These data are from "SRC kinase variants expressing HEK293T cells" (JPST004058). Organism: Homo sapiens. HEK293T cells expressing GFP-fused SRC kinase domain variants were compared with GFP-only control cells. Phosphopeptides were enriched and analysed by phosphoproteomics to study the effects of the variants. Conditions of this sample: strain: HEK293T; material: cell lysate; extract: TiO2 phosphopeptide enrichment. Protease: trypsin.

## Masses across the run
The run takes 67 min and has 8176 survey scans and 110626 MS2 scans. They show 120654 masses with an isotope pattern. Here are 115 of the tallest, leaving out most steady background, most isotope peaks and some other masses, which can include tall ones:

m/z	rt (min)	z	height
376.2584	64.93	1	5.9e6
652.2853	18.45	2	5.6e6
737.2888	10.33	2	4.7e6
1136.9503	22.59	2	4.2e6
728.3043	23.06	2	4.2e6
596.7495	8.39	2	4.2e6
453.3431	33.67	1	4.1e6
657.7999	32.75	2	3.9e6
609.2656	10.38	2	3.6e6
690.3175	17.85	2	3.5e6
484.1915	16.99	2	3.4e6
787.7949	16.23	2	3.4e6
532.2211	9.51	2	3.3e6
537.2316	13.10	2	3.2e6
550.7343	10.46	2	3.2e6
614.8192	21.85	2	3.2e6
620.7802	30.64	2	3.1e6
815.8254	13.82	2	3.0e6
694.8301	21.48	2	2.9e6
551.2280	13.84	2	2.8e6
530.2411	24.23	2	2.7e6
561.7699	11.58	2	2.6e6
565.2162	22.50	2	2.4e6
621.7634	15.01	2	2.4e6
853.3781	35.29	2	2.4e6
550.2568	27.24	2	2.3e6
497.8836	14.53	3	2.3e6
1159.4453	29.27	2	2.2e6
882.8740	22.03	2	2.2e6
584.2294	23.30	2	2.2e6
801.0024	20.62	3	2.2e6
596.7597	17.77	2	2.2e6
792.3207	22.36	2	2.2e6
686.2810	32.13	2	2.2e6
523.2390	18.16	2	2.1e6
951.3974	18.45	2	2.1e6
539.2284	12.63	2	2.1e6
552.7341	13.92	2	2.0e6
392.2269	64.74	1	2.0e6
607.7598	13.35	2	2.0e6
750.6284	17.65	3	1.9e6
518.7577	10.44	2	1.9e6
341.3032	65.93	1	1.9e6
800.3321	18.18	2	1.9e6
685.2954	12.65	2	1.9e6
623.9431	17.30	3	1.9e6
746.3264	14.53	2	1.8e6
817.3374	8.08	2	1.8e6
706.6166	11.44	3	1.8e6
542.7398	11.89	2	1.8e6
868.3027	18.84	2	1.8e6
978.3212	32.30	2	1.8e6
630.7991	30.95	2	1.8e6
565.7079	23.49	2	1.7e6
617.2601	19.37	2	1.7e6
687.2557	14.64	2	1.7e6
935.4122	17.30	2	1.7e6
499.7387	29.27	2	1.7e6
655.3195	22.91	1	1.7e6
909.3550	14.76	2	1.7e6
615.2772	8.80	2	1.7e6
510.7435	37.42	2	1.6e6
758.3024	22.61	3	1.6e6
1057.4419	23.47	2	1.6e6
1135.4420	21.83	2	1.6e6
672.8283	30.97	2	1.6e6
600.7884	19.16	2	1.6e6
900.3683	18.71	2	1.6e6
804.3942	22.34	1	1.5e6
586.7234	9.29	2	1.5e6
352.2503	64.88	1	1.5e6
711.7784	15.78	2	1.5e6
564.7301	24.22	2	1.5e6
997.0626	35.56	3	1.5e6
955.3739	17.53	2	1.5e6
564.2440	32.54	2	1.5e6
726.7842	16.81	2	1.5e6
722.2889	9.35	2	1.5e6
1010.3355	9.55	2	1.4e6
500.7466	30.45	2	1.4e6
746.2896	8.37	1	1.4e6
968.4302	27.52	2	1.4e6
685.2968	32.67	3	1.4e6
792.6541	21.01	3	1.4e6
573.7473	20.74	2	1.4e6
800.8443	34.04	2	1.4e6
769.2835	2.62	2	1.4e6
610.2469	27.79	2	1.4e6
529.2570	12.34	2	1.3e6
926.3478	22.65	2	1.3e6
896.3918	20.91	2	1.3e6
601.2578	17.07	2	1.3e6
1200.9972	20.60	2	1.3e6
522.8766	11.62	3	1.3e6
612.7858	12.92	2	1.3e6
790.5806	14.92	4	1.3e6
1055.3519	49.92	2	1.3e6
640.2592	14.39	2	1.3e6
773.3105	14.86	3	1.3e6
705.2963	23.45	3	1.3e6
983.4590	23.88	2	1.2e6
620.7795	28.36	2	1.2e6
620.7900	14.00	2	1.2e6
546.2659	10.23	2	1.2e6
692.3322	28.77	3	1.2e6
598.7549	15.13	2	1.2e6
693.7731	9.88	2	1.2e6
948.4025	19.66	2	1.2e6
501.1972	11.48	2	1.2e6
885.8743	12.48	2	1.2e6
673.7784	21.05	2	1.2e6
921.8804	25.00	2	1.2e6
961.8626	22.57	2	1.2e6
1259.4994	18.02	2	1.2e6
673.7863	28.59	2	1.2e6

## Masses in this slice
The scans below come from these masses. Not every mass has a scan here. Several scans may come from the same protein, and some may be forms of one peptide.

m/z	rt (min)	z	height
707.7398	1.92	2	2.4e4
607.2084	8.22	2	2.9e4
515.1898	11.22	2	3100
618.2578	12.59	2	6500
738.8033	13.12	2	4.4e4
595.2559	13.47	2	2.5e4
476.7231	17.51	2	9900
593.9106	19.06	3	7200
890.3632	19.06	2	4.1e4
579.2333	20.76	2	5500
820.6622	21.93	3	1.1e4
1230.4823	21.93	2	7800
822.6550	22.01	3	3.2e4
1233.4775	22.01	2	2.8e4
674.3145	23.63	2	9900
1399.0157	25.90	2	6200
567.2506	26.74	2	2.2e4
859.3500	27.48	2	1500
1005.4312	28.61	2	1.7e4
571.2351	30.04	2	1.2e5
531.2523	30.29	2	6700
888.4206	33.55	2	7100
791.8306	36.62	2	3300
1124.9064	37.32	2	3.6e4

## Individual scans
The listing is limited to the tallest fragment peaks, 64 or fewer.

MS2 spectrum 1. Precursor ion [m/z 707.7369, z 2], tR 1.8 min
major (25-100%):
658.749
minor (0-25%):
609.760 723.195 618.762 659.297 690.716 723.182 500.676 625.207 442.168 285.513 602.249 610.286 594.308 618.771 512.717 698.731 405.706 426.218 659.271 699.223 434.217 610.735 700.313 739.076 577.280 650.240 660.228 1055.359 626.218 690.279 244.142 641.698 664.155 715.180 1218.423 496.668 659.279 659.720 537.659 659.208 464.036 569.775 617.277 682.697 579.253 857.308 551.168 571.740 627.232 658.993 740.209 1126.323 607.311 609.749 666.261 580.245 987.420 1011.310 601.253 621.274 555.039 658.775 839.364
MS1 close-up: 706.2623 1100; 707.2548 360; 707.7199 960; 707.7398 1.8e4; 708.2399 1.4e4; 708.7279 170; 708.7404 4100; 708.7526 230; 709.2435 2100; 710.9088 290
What it could be:
#1 SRS(ph)Y(ph)S(ph)PAHNR, speculative
#2 S(ph)RSY(ph)S(ph)PAHNR, speculative
Protein: Thyroid hormone receptor-associated protein 3 (THRAP3, Q9Y2W1), if the peptide is right
Peak identities (best match): 244.142 -> b2, 426.218 -> y3, 577.280 -> y5-NH3, 594.308 -> y5, 658.749 -> p-H3PO4++, 698.731 -> p-H2O++, 699.223 -> p-NH3++, 723.195 -> b5-H3PO4, 1126.323 -> b8

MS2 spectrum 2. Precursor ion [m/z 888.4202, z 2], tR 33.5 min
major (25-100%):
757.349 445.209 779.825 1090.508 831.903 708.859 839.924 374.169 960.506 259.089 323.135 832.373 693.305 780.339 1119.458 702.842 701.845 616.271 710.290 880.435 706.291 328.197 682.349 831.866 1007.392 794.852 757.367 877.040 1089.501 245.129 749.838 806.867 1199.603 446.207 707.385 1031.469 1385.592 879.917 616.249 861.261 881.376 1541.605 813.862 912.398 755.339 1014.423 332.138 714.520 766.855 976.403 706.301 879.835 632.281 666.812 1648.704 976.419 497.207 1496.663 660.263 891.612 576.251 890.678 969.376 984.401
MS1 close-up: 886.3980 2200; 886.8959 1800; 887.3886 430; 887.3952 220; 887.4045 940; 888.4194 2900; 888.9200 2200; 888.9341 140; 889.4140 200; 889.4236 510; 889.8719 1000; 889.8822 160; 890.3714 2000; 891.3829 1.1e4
What it could be:
#1 IMEAIELY(ph)REETAK, fair
#2 IMEAIELYREET(ph)AK, speculative
Protein: WD repeat-containing protein 3 (WDR3, Q9UNX4)
Peak identities (best match): 245.129 -> b2, 374.169 -> b3, 445.209 -> b4, 701.845 -> y11++, 757.349 -> y12-H2O++, 806.867 -> b13-NH3++, 831.866 -> y13++, 832.373 -> y13++ 13C, 879.917 -> p-NH3++, 976.419 -> y7, 1089.501 -> y8

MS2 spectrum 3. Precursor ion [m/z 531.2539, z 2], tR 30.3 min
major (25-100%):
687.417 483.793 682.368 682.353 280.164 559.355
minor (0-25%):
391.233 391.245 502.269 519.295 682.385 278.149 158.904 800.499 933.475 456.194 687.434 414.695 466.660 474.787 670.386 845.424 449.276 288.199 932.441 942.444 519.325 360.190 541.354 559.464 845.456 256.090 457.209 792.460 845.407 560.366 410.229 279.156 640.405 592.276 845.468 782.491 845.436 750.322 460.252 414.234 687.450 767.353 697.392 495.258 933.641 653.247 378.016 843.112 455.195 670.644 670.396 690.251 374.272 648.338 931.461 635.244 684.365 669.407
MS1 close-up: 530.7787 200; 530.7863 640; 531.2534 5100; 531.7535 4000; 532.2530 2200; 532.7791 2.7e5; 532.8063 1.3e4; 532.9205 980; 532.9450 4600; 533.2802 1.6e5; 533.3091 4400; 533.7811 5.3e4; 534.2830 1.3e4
What it could be:
#1 ESYYQLMK, firm
Protein: Spermidine synthase (SRM, P19623)
Peak identities: 278.149 -> y2, 391.233 -> y3, 414.695 -> y6-NH3++, 502.269 -> y4-NH3, 519.295 -> y4, 653.247 -> b5-H2O, 682.353 -> y5, 845.424 -> y6, 932.441 -> y7

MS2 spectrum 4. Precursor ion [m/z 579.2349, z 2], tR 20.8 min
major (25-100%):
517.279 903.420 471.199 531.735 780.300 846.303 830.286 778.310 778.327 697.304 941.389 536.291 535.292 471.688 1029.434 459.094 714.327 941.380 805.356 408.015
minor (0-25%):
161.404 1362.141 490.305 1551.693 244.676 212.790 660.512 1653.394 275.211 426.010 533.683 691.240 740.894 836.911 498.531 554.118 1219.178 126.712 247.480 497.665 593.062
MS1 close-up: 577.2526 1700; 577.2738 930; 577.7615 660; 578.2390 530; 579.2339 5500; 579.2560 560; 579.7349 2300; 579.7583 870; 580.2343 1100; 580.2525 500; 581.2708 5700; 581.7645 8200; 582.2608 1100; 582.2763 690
What it could be:
#1 ESYY(ph)QLM(ox)K, good
Protein: Spermidine synthase (SRM, P19623)
Peak identities: 471.199 -> y6++, 517.279 -> y4-H2O, 535.292 -> y4, 714.327 -> y5-CH4SO, 778.327 -> y5, 846.303 -> b6-H2O, 941.380 -> y6

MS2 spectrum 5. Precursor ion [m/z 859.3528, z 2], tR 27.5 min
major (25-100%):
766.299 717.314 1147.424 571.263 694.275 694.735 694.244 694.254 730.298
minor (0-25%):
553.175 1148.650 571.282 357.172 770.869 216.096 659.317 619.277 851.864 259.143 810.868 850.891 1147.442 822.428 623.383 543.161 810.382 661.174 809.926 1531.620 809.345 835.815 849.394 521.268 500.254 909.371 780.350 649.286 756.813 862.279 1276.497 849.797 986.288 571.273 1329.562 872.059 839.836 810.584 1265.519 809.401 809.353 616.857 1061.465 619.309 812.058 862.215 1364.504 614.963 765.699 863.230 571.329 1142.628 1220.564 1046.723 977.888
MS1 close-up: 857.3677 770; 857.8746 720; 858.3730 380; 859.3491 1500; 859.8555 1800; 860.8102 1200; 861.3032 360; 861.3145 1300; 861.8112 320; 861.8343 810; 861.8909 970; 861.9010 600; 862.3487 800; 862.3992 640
What it could be:
#1 VSPASES(ph)PFSEEESR, fair
#2 VSPASESPFS(ph)EEESR, speculative
Protein: Syntabulin (SYBU, Q9NX95)
Peak identities (best match): 571.273 -> b6, 649.286 -> y5, 717.314 -> y13-H3PO4++, 766.299 -> y13++, 810.382 -> p-H3PO4++, 1147.424 -> y9, 1265.519 -> y11-H3PO4, 1276.497 -> y10, 1531.620 -> y13

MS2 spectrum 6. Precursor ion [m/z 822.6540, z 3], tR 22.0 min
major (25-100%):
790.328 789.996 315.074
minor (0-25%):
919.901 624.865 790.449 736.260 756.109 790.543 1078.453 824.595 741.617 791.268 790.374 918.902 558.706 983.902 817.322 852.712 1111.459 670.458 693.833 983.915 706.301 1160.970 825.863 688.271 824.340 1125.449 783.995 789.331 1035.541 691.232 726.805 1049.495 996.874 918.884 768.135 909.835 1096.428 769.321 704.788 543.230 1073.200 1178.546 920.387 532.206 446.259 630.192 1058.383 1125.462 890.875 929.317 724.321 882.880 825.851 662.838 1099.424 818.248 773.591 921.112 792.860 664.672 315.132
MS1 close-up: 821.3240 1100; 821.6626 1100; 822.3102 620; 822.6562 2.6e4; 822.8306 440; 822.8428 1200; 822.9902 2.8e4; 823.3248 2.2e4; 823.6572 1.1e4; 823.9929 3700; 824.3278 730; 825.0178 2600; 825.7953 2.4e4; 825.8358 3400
What it could be:
#1 FS(ph)GEEGEIEDDESGTENREEK, good
Protein: Thyroid hormone receptor-associated protein 3 (THRAP3, Q9Y2W1)
Peak identities: 315.074 -> b2, 532.206 -> b5-H3PO4, 630.192 -> b5, 704.788 -> y12++, 769.321 -> y13++, 789.996 -> p-H3PO4+++, 790.328 -> p-H3PO4+++ 13C, 825.863 -> y14++, 918.884 -> y16++, 929.317 -> b8, 1049.495 -> y9, 1058.383 -> b9, 1111.459 -> b20-H3PO4++, 1178.546 -> y10

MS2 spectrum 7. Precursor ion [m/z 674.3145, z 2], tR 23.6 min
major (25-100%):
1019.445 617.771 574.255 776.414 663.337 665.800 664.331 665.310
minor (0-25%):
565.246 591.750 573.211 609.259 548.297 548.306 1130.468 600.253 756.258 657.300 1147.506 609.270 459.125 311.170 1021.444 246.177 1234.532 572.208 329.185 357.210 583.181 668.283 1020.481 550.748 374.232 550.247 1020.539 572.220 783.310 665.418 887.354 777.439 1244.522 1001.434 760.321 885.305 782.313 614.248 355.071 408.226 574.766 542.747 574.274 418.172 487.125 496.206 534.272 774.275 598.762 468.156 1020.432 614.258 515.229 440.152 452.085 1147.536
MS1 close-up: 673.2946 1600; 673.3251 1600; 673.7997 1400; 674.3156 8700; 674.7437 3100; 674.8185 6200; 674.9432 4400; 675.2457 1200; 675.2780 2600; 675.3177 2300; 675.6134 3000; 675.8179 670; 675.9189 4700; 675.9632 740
What it could be:
#1 LSQY(ph)LDSSQVK, firm
Protein: Stalled ribosome sensor GCN1 (GCN1, Q92616)
Peak identities: 246.177 -> y2, 311.170 -> b3-H2O, 329.185 -> b3, 357.210 -> y3-NH3, 459.125 -> internal SQY(ph), 548.306 -> y5, 565.246 -> y9-H2O++, 572.208 -> b4, 574.255 -> y9++, 609.259 -> y10-NH3++, 617.771 -> y10++, 663.337 -> y6, 665.310 -> p-H2O++, 665.800 -> p-NH3++, 776.414 -> y7, 782.313 -> b6-H2O, 887.354 -> b7, 1001.434 -> y8-H2O, 1019.445 -> y8, 1130.468 -> y9-NH3, 1147.506 -> y9, 1234.532 -> y10

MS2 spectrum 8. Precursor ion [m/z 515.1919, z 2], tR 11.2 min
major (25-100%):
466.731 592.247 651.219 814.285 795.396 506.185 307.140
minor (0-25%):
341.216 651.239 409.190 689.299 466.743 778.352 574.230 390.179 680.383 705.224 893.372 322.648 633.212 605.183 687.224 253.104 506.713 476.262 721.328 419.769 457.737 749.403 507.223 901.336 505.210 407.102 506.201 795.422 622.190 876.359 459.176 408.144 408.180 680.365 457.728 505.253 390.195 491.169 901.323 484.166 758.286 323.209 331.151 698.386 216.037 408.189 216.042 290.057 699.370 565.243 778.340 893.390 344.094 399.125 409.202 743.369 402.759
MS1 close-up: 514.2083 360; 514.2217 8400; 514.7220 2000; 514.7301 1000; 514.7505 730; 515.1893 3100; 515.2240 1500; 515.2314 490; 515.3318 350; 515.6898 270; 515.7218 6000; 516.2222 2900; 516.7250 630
What it could be:
#1 QSYY(ph)TC(cam)K, firm
Protein: DNA excision repair protein ERCC-8 (ERCC8, Q13216)
Peak identities: 216.042 -> Y(ph) immonium, 307.140 -> y2, 390.179 -> y3-H2O, 399.125 -> y5-NH3++, 408.189 -> y3, 506.185 -> p-H2O++, 622.190 -> b4, 633.212 -> y4-H2O, 651.219 -> y4, 705.224 -> b5-H2O, 814.285 -> y5, 901.323 -> y6

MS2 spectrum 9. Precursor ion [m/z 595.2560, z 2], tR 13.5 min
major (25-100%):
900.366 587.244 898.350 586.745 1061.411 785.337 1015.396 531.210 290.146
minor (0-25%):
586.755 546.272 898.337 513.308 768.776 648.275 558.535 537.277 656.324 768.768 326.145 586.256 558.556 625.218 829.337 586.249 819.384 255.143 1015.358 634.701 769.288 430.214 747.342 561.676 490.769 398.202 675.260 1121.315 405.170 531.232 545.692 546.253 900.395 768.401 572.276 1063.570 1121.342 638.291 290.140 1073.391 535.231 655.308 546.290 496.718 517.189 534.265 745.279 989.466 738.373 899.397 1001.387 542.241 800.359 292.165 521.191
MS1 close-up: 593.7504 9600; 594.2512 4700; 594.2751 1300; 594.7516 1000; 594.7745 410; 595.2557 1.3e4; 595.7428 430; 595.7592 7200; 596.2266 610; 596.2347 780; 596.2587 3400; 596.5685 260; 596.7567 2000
What it could be:
#1 KYY(ph)LHDDR, firm
Protein: Thyroid hormone receptor-associated protein 3 (THRAP3, Q9Y2W1)
Peak identities: 290.146 -> y2, 292.165 -> b2, 405.170 -> y3, 517.189 -> b3-H2O, 531.210 -> y7++, 542.241 -> y4, 546.272 -> p-H3PO4++, 586.249 -> p-H2O++, 586.745 -> p-NH3++, 587.244 -> p-NH3++ 13C, 638.291 -> y5-NH3, 648.275 -> b4, 655.308 -> y5, 785.337 -> b5, 898.350 -> y6, 900.366 -> b6, 1015.396 -> b7, 1061.411 -> y7

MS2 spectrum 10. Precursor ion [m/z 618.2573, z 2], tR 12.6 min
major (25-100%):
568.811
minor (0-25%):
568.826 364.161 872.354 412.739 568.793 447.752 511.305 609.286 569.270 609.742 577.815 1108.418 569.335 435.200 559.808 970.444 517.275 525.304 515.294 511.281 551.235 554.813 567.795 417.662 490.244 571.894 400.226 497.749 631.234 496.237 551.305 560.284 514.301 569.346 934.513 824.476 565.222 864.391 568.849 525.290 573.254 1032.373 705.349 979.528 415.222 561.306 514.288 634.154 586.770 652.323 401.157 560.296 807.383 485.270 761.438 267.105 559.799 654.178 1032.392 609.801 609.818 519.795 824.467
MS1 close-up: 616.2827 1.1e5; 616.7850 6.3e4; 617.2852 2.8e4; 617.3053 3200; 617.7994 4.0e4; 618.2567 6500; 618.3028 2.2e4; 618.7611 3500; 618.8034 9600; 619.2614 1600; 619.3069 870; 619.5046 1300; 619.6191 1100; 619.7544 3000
What it could be:
#1 RY(ph)QC(cam)LAC(cam)GK, good
Protein: Transcriptional regulator Kaiso (ZBTB33, Q86T24)
Peak identities: 364.161 -> y3, 401.157 -> b5++, 435.200 -> y4, 569.270 -> p-H3PO4++, 609.742 -> p-NH3++, 1032.373 -> b7

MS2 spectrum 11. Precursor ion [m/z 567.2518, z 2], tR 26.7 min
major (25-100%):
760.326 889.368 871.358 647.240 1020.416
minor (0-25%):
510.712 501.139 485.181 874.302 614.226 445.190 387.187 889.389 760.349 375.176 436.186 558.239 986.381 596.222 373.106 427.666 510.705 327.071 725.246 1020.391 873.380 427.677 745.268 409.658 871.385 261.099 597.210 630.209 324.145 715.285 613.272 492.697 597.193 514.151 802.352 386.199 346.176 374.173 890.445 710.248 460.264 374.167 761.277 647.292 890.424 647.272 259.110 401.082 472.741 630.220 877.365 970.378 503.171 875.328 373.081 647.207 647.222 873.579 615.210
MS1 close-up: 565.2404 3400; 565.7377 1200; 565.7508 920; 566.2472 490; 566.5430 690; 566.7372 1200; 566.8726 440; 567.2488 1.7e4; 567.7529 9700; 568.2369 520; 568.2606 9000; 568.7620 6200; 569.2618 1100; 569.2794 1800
What it could be:
#1 LMEIY(ph)QEK, firm
Protein: Stalled ribosome sensor GCN1 (GCN1, Q92616)
Peak identities: 346.176 -> a3, 374.173 -> b3, 386.199 -> y3-H2O, 387.187 -> y3-NH3, 436.186 -> y6-H2O++, 445.190 -> y6++, 485.181 -> internal IY(ph)Q, 501.139 -> internal Y(ph)QE, 510.712 -> y7++, 558.239 -> p-H2O++, 630.220 -> y4-NH3, 647.240 -> y4, 760.326 -> y5, 871.358 -> y6-H2O, 889.368 -> y6, 1020.416 -> y7

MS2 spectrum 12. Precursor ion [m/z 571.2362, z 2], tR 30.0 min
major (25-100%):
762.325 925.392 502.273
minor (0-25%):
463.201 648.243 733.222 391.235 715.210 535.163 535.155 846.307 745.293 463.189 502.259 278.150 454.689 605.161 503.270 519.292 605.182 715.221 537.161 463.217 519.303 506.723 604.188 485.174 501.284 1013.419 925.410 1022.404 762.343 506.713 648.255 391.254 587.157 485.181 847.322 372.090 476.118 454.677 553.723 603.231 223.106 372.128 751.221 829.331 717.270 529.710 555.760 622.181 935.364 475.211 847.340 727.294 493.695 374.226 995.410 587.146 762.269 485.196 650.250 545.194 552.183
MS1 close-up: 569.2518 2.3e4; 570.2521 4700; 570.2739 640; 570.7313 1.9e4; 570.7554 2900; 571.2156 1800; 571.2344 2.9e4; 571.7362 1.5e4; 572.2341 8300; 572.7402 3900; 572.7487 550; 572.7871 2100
Relative to scan 4, this peptide measures about 16.00 Da lighter. Shifted by that mass, divided by the ion's charge: scan 4's y4 to 519.292, y5 to 762.325, y6 to 925.392, y6++ to 463.201.
What it could be:
#1 ESYY(ph)QLMK, firm
Protein: Spermidine synthase (SRM, P19623)
Peak identities: 278.150 -> y2, 391.235 -> y3, 454.689 -> y6-NH3++, 463.201 -> y6++, 485.181 -> internal Y(ph)QL, 501.284 -> y4-H2O, 502.273 -> y4-NH3, 506.713 -> y7++, 519.292 -> y4, 535.155 -> internal YY(ph)Q, 605.161 -> b4-H2O, 648.243 -> internal YY(ph)QL, 733.222 -> b5-H2O, 745.293 -> y5-NH3, 751.221 -> b5, 762.325 -> y5, 846.307 -> b6-H2O, 925.392 -> y6, 995.410 -> y7-NH3

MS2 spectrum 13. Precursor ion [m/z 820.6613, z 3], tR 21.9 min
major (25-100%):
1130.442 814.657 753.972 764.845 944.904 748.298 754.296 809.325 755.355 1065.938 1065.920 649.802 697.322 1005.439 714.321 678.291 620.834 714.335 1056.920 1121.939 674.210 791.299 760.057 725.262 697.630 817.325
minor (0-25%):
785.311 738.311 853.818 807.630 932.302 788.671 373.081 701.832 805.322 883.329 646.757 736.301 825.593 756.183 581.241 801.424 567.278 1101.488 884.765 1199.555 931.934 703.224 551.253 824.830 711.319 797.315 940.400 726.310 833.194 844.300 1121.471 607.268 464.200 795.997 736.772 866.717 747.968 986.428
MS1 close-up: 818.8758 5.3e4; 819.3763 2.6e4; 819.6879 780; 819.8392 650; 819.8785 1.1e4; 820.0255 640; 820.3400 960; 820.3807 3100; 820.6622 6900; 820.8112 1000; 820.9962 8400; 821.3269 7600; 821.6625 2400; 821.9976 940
What it could be:
#1 AEEY(ph)TEETEEREESTTGFDK, good
Protein: Thyroid hormone receptor-associated protein 3 (THRAP3, Q9Y2W1)
Peak identities: 567.278 -> y5, 649.802 -> y11++, 674.210 -> b5, 714.321 -> y12++, 753.972 -> y18+++, 755.355 -> y7, 764.845 -> y13++, 814.657 -> p-H2O+++, 844.300 -> b13-H2O++, 932.302 -> b7, 1056.920 -> y17-H2O++, 1065.920 -> y17++, 1121.939 -> y18-NH3++, 1130.442 -> y18++

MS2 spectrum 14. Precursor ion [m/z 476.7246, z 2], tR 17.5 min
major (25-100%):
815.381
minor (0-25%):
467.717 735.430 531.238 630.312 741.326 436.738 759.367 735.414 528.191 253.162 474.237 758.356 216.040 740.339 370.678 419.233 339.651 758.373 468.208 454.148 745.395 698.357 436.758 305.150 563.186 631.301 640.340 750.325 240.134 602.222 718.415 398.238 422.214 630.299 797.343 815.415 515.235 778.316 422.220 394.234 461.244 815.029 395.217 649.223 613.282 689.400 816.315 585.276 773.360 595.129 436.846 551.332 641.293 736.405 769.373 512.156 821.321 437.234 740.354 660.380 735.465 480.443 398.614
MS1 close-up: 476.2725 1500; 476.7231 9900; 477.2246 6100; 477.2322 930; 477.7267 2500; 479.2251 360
What it could be:
#1 HGQVY(ph)LR, firm
Protein: Ras association domain-containing protein 1 (RASSF1, Q9NS23)
Peak identities: 216.040 -> Y(ph) immonium, 422.214 -> b4, 467.717 -> p-H2O++, 468.208 -> p-NH3++, 531.238 -> y3, 613.282 -> y4-NH3, 630.299 -> y4, 741.326 -> y5-NH3, 758.356 -> y5, 778.316 -> b6, 815.381 -> y6

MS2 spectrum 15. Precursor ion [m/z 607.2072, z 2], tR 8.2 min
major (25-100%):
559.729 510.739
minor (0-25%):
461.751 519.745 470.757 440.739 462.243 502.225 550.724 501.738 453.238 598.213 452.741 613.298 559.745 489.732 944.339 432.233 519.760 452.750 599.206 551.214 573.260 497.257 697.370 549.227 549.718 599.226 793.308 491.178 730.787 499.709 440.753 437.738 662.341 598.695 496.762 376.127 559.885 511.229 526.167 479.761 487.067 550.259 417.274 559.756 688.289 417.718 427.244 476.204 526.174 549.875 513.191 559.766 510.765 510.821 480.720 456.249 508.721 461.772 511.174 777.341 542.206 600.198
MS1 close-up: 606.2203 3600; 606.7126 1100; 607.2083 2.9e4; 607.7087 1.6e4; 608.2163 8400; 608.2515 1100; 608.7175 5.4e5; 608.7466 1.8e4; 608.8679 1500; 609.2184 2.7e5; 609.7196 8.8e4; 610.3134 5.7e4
What it could be:
#1 Y(ph)Y(ph)NSDVHR, good
Protein: Spermidine synthase (SRM, P19623)
Peak identities: 487.067 -> b2, 598.213 -> p-H2O++, 598.695 -> p-NH3++, 613.298 -> y5

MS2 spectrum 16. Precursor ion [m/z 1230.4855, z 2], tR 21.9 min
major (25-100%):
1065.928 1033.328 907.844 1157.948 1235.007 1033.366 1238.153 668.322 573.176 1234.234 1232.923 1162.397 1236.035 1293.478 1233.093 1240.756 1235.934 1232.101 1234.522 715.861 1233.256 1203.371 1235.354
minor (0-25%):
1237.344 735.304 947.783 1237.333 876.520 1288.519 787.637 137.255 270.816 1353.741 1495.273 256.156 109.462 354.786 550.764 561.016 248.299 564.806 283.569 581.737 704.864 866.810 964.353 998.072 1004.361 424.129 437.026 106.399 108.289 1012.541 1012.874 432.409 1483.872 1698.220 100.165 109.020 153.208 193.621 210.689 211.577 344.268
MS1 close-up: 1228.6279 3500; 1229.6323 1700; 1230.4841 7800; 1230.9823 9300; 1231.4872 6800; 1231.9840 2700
What it could be:
#1 AEEY(ph)TEETEEREESTTGFDK, speculative
#2 AEEYTEETEEREES(ph)TTGFDK, speculative
Protein: Thyroid hormone receptor-associated protein 3 (THRAP3, Q9Y2W1), if the peptide is right
Peak identities (best match): 668.322 -> y6, 1033.328 -> b8, 1065.928 -> y17++, 1162.397 -> b9

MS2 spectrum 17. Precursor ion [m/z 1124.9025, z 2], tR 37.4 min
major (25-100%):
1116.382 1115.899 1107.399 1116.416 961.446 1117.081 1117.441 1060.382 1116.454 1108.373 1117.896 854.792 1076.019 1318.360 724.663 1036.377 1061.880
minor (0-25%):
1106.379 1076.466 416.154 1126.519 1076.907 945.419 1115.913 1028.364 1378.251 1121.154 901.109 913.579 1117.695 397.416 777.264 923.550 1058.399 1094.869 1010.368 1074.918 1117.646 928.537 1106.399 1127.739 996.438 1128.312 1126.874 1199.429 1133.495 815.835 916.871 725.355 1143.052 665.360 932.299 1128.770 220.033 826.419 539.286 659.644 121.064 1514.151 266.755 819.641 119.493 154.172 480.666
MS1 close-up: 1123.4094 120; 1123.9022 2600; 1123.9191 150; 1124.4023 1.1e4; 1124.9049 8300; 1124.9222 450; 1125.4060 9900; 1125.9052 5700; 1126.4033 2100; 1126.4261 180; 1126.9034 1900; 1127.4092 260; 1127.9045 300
What it could be: unidentified

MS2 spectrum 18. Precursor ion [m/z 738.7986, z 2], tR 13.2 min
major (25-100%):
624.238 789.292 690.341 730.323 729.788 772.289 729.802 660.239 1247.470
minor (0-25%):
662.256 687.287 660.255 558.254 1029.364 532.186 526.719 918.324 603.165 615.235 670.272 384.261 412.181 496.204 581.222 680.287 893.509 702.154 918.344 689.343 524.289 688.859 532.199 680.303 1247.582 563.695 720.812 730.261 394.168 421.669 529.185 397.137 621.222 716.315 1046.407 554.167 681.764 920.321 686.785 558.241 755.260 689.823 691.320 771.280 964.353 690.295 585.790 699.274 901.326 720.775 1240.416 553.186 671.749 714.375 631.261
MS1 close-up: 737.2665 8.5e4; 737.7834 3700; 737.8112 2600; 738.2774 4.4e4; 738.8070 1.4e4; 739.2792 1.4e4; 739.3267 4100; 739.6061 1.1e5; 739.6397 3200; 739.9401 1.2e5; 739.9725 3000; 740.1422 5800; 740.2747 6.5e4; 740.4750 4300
What it could be:
#1 DLSNQEEQY(ph)NR via the M+1 peak, firm
Protein: Zinc finger C3H1 domain-containing protein (ZFC3H1, O60293)
Peak identities: 412.181 -> b4-H2O, 532.186 -> y3, 558.254 -> b5, 615.235 -> y9-H2O++, 624.238 -> y9++, 660.255 -> y4, 670.272 -> b6-NH3, 687.287 -> b6, 729.788 -> p-NH3++, 771.280 -> y5-H2O, 772.289 -> y5-H2O 13C, 789.292 -> y5, 901.326 -> y6-NH3, 918.344 -> y6, 1029.364 -> y7-NH3, 1046.407 -> y7, 1247.470 -> y9

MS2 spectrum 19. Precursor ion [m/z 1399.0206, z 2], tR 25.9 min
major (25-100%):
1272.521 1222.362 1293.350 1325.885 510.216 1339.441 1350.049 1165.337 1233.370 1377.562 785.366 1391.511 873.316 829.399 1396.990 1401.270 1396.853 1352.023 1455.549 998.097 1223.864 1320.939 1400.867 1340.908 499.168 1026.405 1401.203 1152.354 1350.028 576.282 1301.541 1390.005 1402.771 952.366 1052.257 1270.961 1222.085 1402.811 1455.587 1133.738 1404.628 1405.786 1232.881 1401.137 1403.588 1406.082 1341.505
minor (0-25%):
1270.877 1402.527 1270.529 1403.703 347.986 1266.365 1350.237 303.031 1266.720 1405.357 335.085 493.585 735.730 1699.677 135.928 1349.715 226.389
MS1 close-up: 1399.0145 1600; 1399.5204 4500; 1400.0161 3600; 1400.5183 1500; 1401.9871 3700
What it could be:
#1 WAHDKFSGEEGEIEDDES(ph)GT(ph)ENR, tentative
#2 WAHDKFS(ph)GEEGEIEDDES(ph)GTENR, speculative
Protein: Thyroid hormone receptor-associated protein 3 (THRAP3, Q9Y2W1), if the peptide is right
Peak identities (best match): 510.216 -> b4, 785.366 -> b6, 1293.350 -> y10-H2O, 1350.028 -> p-H3PO4++, 1390.005 -> p-H2O++, 1455.549 -> y12-H3PO4

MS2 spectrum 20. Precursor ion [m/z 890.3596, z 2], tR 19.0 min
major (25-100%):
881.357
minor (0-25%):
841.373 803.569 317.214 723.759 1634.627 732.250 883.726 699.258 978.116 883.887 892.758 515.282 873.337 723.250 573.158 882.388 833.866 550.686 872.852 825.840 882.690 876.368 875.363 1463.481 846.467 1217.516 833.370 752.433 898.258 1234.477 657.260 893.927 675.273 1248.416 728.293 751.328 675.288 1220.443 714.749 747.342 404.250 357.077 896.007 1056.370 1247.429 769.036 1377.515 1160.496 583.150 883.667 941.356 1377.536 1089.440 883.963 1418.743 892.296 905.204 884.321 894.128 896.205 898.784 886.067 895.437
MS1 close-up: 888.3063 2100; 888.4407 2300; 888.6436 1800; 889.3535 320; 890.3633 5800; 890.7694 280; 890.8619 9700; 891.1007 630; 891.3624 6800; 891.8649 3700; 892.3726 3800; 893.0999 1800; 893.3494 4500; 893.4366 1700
What it could be:
#1 EMEREAEY(ph)EESVAK, firm
Protein: WD repeat-containing protein 3 (WDR3, Q9UNX4)
Peak identities: 317.214 -> y3, 404.250 -> y4, 515.282 -> y5-H2O, 550.686 -> b8-H2O++, 573.158 -> internal EAEY(ph), 657.260 -> b5-H2O, 675.273 -> b5, 723.250 -> b11-H2O++, 723.759 -> b11-H2O++ 13C, 728.293 -> b6-H2O, 732.250 -> b11++, 751.328 -> y12-H2O++, 825.840 -> y13++, 841.373 -> p-H3PO4++, 875.363 -> b7, 876.368 -> b7 13C, 881.357 -> p-H2O++, 1234.477 -> y10, 1247.429 -> b9, 1463.481 -> b11

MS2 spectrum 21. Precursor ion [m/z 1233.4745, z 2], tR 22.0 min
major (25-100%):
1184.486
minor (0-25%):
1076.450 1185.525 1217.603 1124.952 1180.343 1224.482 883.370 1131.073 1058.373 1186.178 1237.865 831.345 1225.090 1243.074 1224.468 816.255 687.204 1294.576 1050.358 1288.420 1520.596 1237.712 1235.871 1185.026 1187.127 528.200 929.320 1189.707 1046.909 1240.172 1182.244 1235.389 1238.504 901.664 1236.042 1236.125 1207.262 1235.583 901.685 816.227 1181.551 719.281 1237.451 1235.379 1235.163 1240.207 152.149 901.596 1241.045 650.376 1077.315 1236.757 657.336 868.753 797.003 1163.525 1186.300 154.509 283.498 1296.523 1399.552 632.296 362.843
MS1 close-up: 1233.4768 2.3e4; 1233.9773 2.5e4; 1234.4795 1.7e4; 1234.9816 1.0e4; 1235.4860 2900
What it could be:
#1 FS(ph)GEEGEIEDDESGTENREEK, good
Protein: Thyroid hormone receptor-associated protein 3 (THRAP3, Q9Y2W1)
Peak identities: 657.336 -> y5-H2O, 687.204 -> b6, 816.255 -> b7, 831.345 -> b8-H3PO4, 929.320 -> b8, 1046.909 -> b19-H3PO4++, 1058.373 -> b9, 1076.450 -> y19++, 1184.486 -> p-H3PO4++, 1224.468 -> p-H2O++, 1288.420 -> b11, 1520.596 -> y13-NH3

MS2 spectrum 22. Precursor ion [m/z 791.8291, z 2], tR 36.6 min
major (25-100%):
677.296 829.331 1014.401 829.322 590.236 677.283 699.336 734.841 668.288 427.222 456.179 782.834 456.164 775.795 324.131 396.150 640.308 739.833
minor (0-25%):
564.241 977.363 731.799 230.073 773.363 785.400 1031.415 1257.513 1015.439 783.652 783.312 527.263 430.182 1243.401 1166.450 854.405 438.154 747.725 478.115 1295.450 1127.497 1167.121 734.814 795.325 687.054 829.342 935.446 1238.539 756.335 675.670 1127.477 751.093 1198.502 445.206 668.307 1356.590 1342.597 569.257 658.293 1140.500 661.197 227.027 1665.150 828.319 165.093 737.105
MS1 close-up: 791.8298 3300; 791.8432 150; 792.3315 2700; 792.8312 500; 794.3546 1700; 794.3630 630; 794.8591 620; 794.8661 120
What it could be:
#1 DNPEIWC(cam)HY(ph)LR, firm
Protein: Zinc finger C3H1 domain-containing protein (ZFC3H1, O60293)
Peak identities: 230.073 -> b2, 438.154 -> b4-H2O, 456.179 -> b4, 564.241 -> y7++, 569.257 -> b5, 668.288 -> y4, 677.296 -> y9++, 782.834 -> p-H2O++, 783.312 -> p-NH3++, 828.319 -> y5, 1014.401 -> y6, 1127.477 -> y7, 1238.539 -> y8-H2O, 1295.450 -> b9

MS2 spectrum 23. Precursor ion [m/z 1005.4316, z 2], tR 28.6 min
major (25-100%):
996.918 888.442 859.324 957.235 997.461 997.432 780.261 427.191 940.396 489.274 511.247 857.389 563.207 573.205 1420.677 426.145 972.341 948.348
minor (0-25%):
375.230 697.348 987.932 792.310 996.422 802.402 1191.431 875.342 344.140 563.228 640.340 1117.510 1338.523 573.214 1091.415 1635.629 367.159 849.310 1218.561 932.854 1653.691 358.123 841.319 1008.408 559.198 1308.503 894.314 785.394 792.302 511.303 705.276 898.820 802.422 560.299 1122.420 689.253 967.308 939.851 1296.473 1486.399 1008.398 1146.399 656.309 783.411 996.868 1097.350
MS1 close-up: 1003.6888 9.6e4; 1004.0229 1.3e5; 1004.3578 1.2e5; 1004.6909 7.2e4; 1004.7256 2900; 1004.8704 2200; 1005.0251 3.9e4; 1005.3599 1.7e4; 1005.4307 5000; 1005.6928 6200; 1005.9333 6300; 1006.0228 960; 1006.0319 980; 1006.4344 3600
What it could be:
#1 IY(ph)SFNSTNDSSGPANLDK, good
Protein: ATP-dependent RNA helicase DHX29 (DHX29, Q7Z478)
Peak identities: 375.230 -> y3, 426.145 -> b3-H2O, 489.274 -> y4, 560.299 -> y5, 573.214 -> b4-H2O, 640.340 -> y6-NH3, 697.348 -> y7-NH3, 705.276 -> b5, 783.411 -> y8-H2O, 792.302 -> b6, 875.342 -> b7-H2O, 888.442 -> y9, 996.422 -> p-H2O++, 996.918 -> p-NH3++, 1117.510 -> y11, 1122.420 -> b9, 1191.431 -> b10-H2O, 1218.561 -> y12, 1296.473 -> b11, 1635.629 -> b15

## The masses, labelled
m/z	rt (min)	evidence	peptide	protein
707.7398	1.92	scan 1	SRS(ph)Y(ph)S(ph)PAHNR (only a guess)	THRAP3, if the peptide is right
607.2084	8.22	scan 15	Y(ph)Y(ph)NSDVHR	SRM
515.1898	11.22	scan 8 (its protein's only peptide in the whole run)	QSYY(ph)TC(cam)K	ERCC8 (rests on one peptide)
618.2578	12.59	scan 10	RY(ph)QC(cam)LAC(cam)GK	ZBTB33
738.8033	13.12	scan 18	DLSNQEEQY(ph)NR via the M+1 peak	ZFC3H1
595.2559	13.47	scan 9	KYY(ph)LHDDR	THRAP3
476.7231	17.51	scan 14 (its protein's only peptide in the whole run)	HGQVY(ph)LR	RASSF1 (rests on one peptide)
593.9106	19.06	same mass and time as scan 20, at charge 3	EMEREAEY(ph)EESVAK	WDR3
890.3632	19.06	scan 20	EMEREAEY(ph)EESVAK	WDR3
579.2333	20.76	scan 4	ESYY(ph)QLM(ox)K	SRM
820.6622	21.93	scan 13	AEEY(ph)TEETEEREESTTGFDK	THRAP3
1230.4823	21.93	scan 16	AEEY(ph)TEETEEREESTTGFDK (only a guess)	THRAP3, if the peptide is right
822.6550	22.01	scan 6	FS(ph)GEEGEIEDDESGTENREEK	THRAP3
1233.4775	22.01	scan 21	FS(ph)GEEGEIEDDESGTENREEK	THRAP3
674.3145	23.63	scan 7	LSQY(ph)LDSSQVK	GCN1
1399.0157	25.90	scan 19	WAHDKFSGEEGEIEDDES(ph)GT(ph)ENR (only a guess)	THRAP3, if the peptide is right
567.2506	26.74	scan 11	LMEIY(ph)QEK	GCN1
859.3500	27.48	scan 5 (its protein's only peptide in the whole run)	VSPASES(ph)PFSEEESR (site uncertain)	SYBU (rests on one peptide)
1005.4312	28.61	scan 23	IY(ph)SFNSTNDSSGPANLDK	DHX29
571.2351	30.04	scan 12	ESYY(ph)QLMK	SRM
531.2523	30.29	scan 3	ESYYQLMK	SRM
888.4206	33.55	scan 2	IMEAIELY(ph)REETAK (site uncertain)	WDR3
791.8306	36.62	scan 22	DNPEIWC(cam)HY(ph)LR	ZFC3H1
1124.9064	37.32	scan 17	no label	-

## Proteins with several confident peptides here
- Scans 2 and 20: 2 peptides of WD repeat-containing protein 3 (WDR3, Q9UNX4). These scans cover residues 716-729 and 760-773 of its 943 residues.
- Scans 3, 4, 12 and 15: 2 peptides of Spermidine synthase (SRM, P19623). These scans cover residues 187-194 and 278-285 of its 302 residues.
- Scans 6, 9, 13 and 21: 3 peptides of Thyroid hormone receptor-associated protein 3 (THRAP3, Q9Y2W1). These scans cover residues 792-811, 879-886 and 927-947 of its 955 residues. Scans 1, 16 and 19 may belong here too.
- Scans 7 and 11: 2 peptides of Stalled ribosome sensor GCN1 (GCN1, Q92616). These scans cover residues 1201-1208 and 1244-1254 of its 2671 residues.
- Scans 18 and 22: 2 peptides of Zinc finger C3H1 domain-containing protein (ZFC3H1, O60293). These scans cover residues 477-487 and 1399-1409 of its 1989 residues.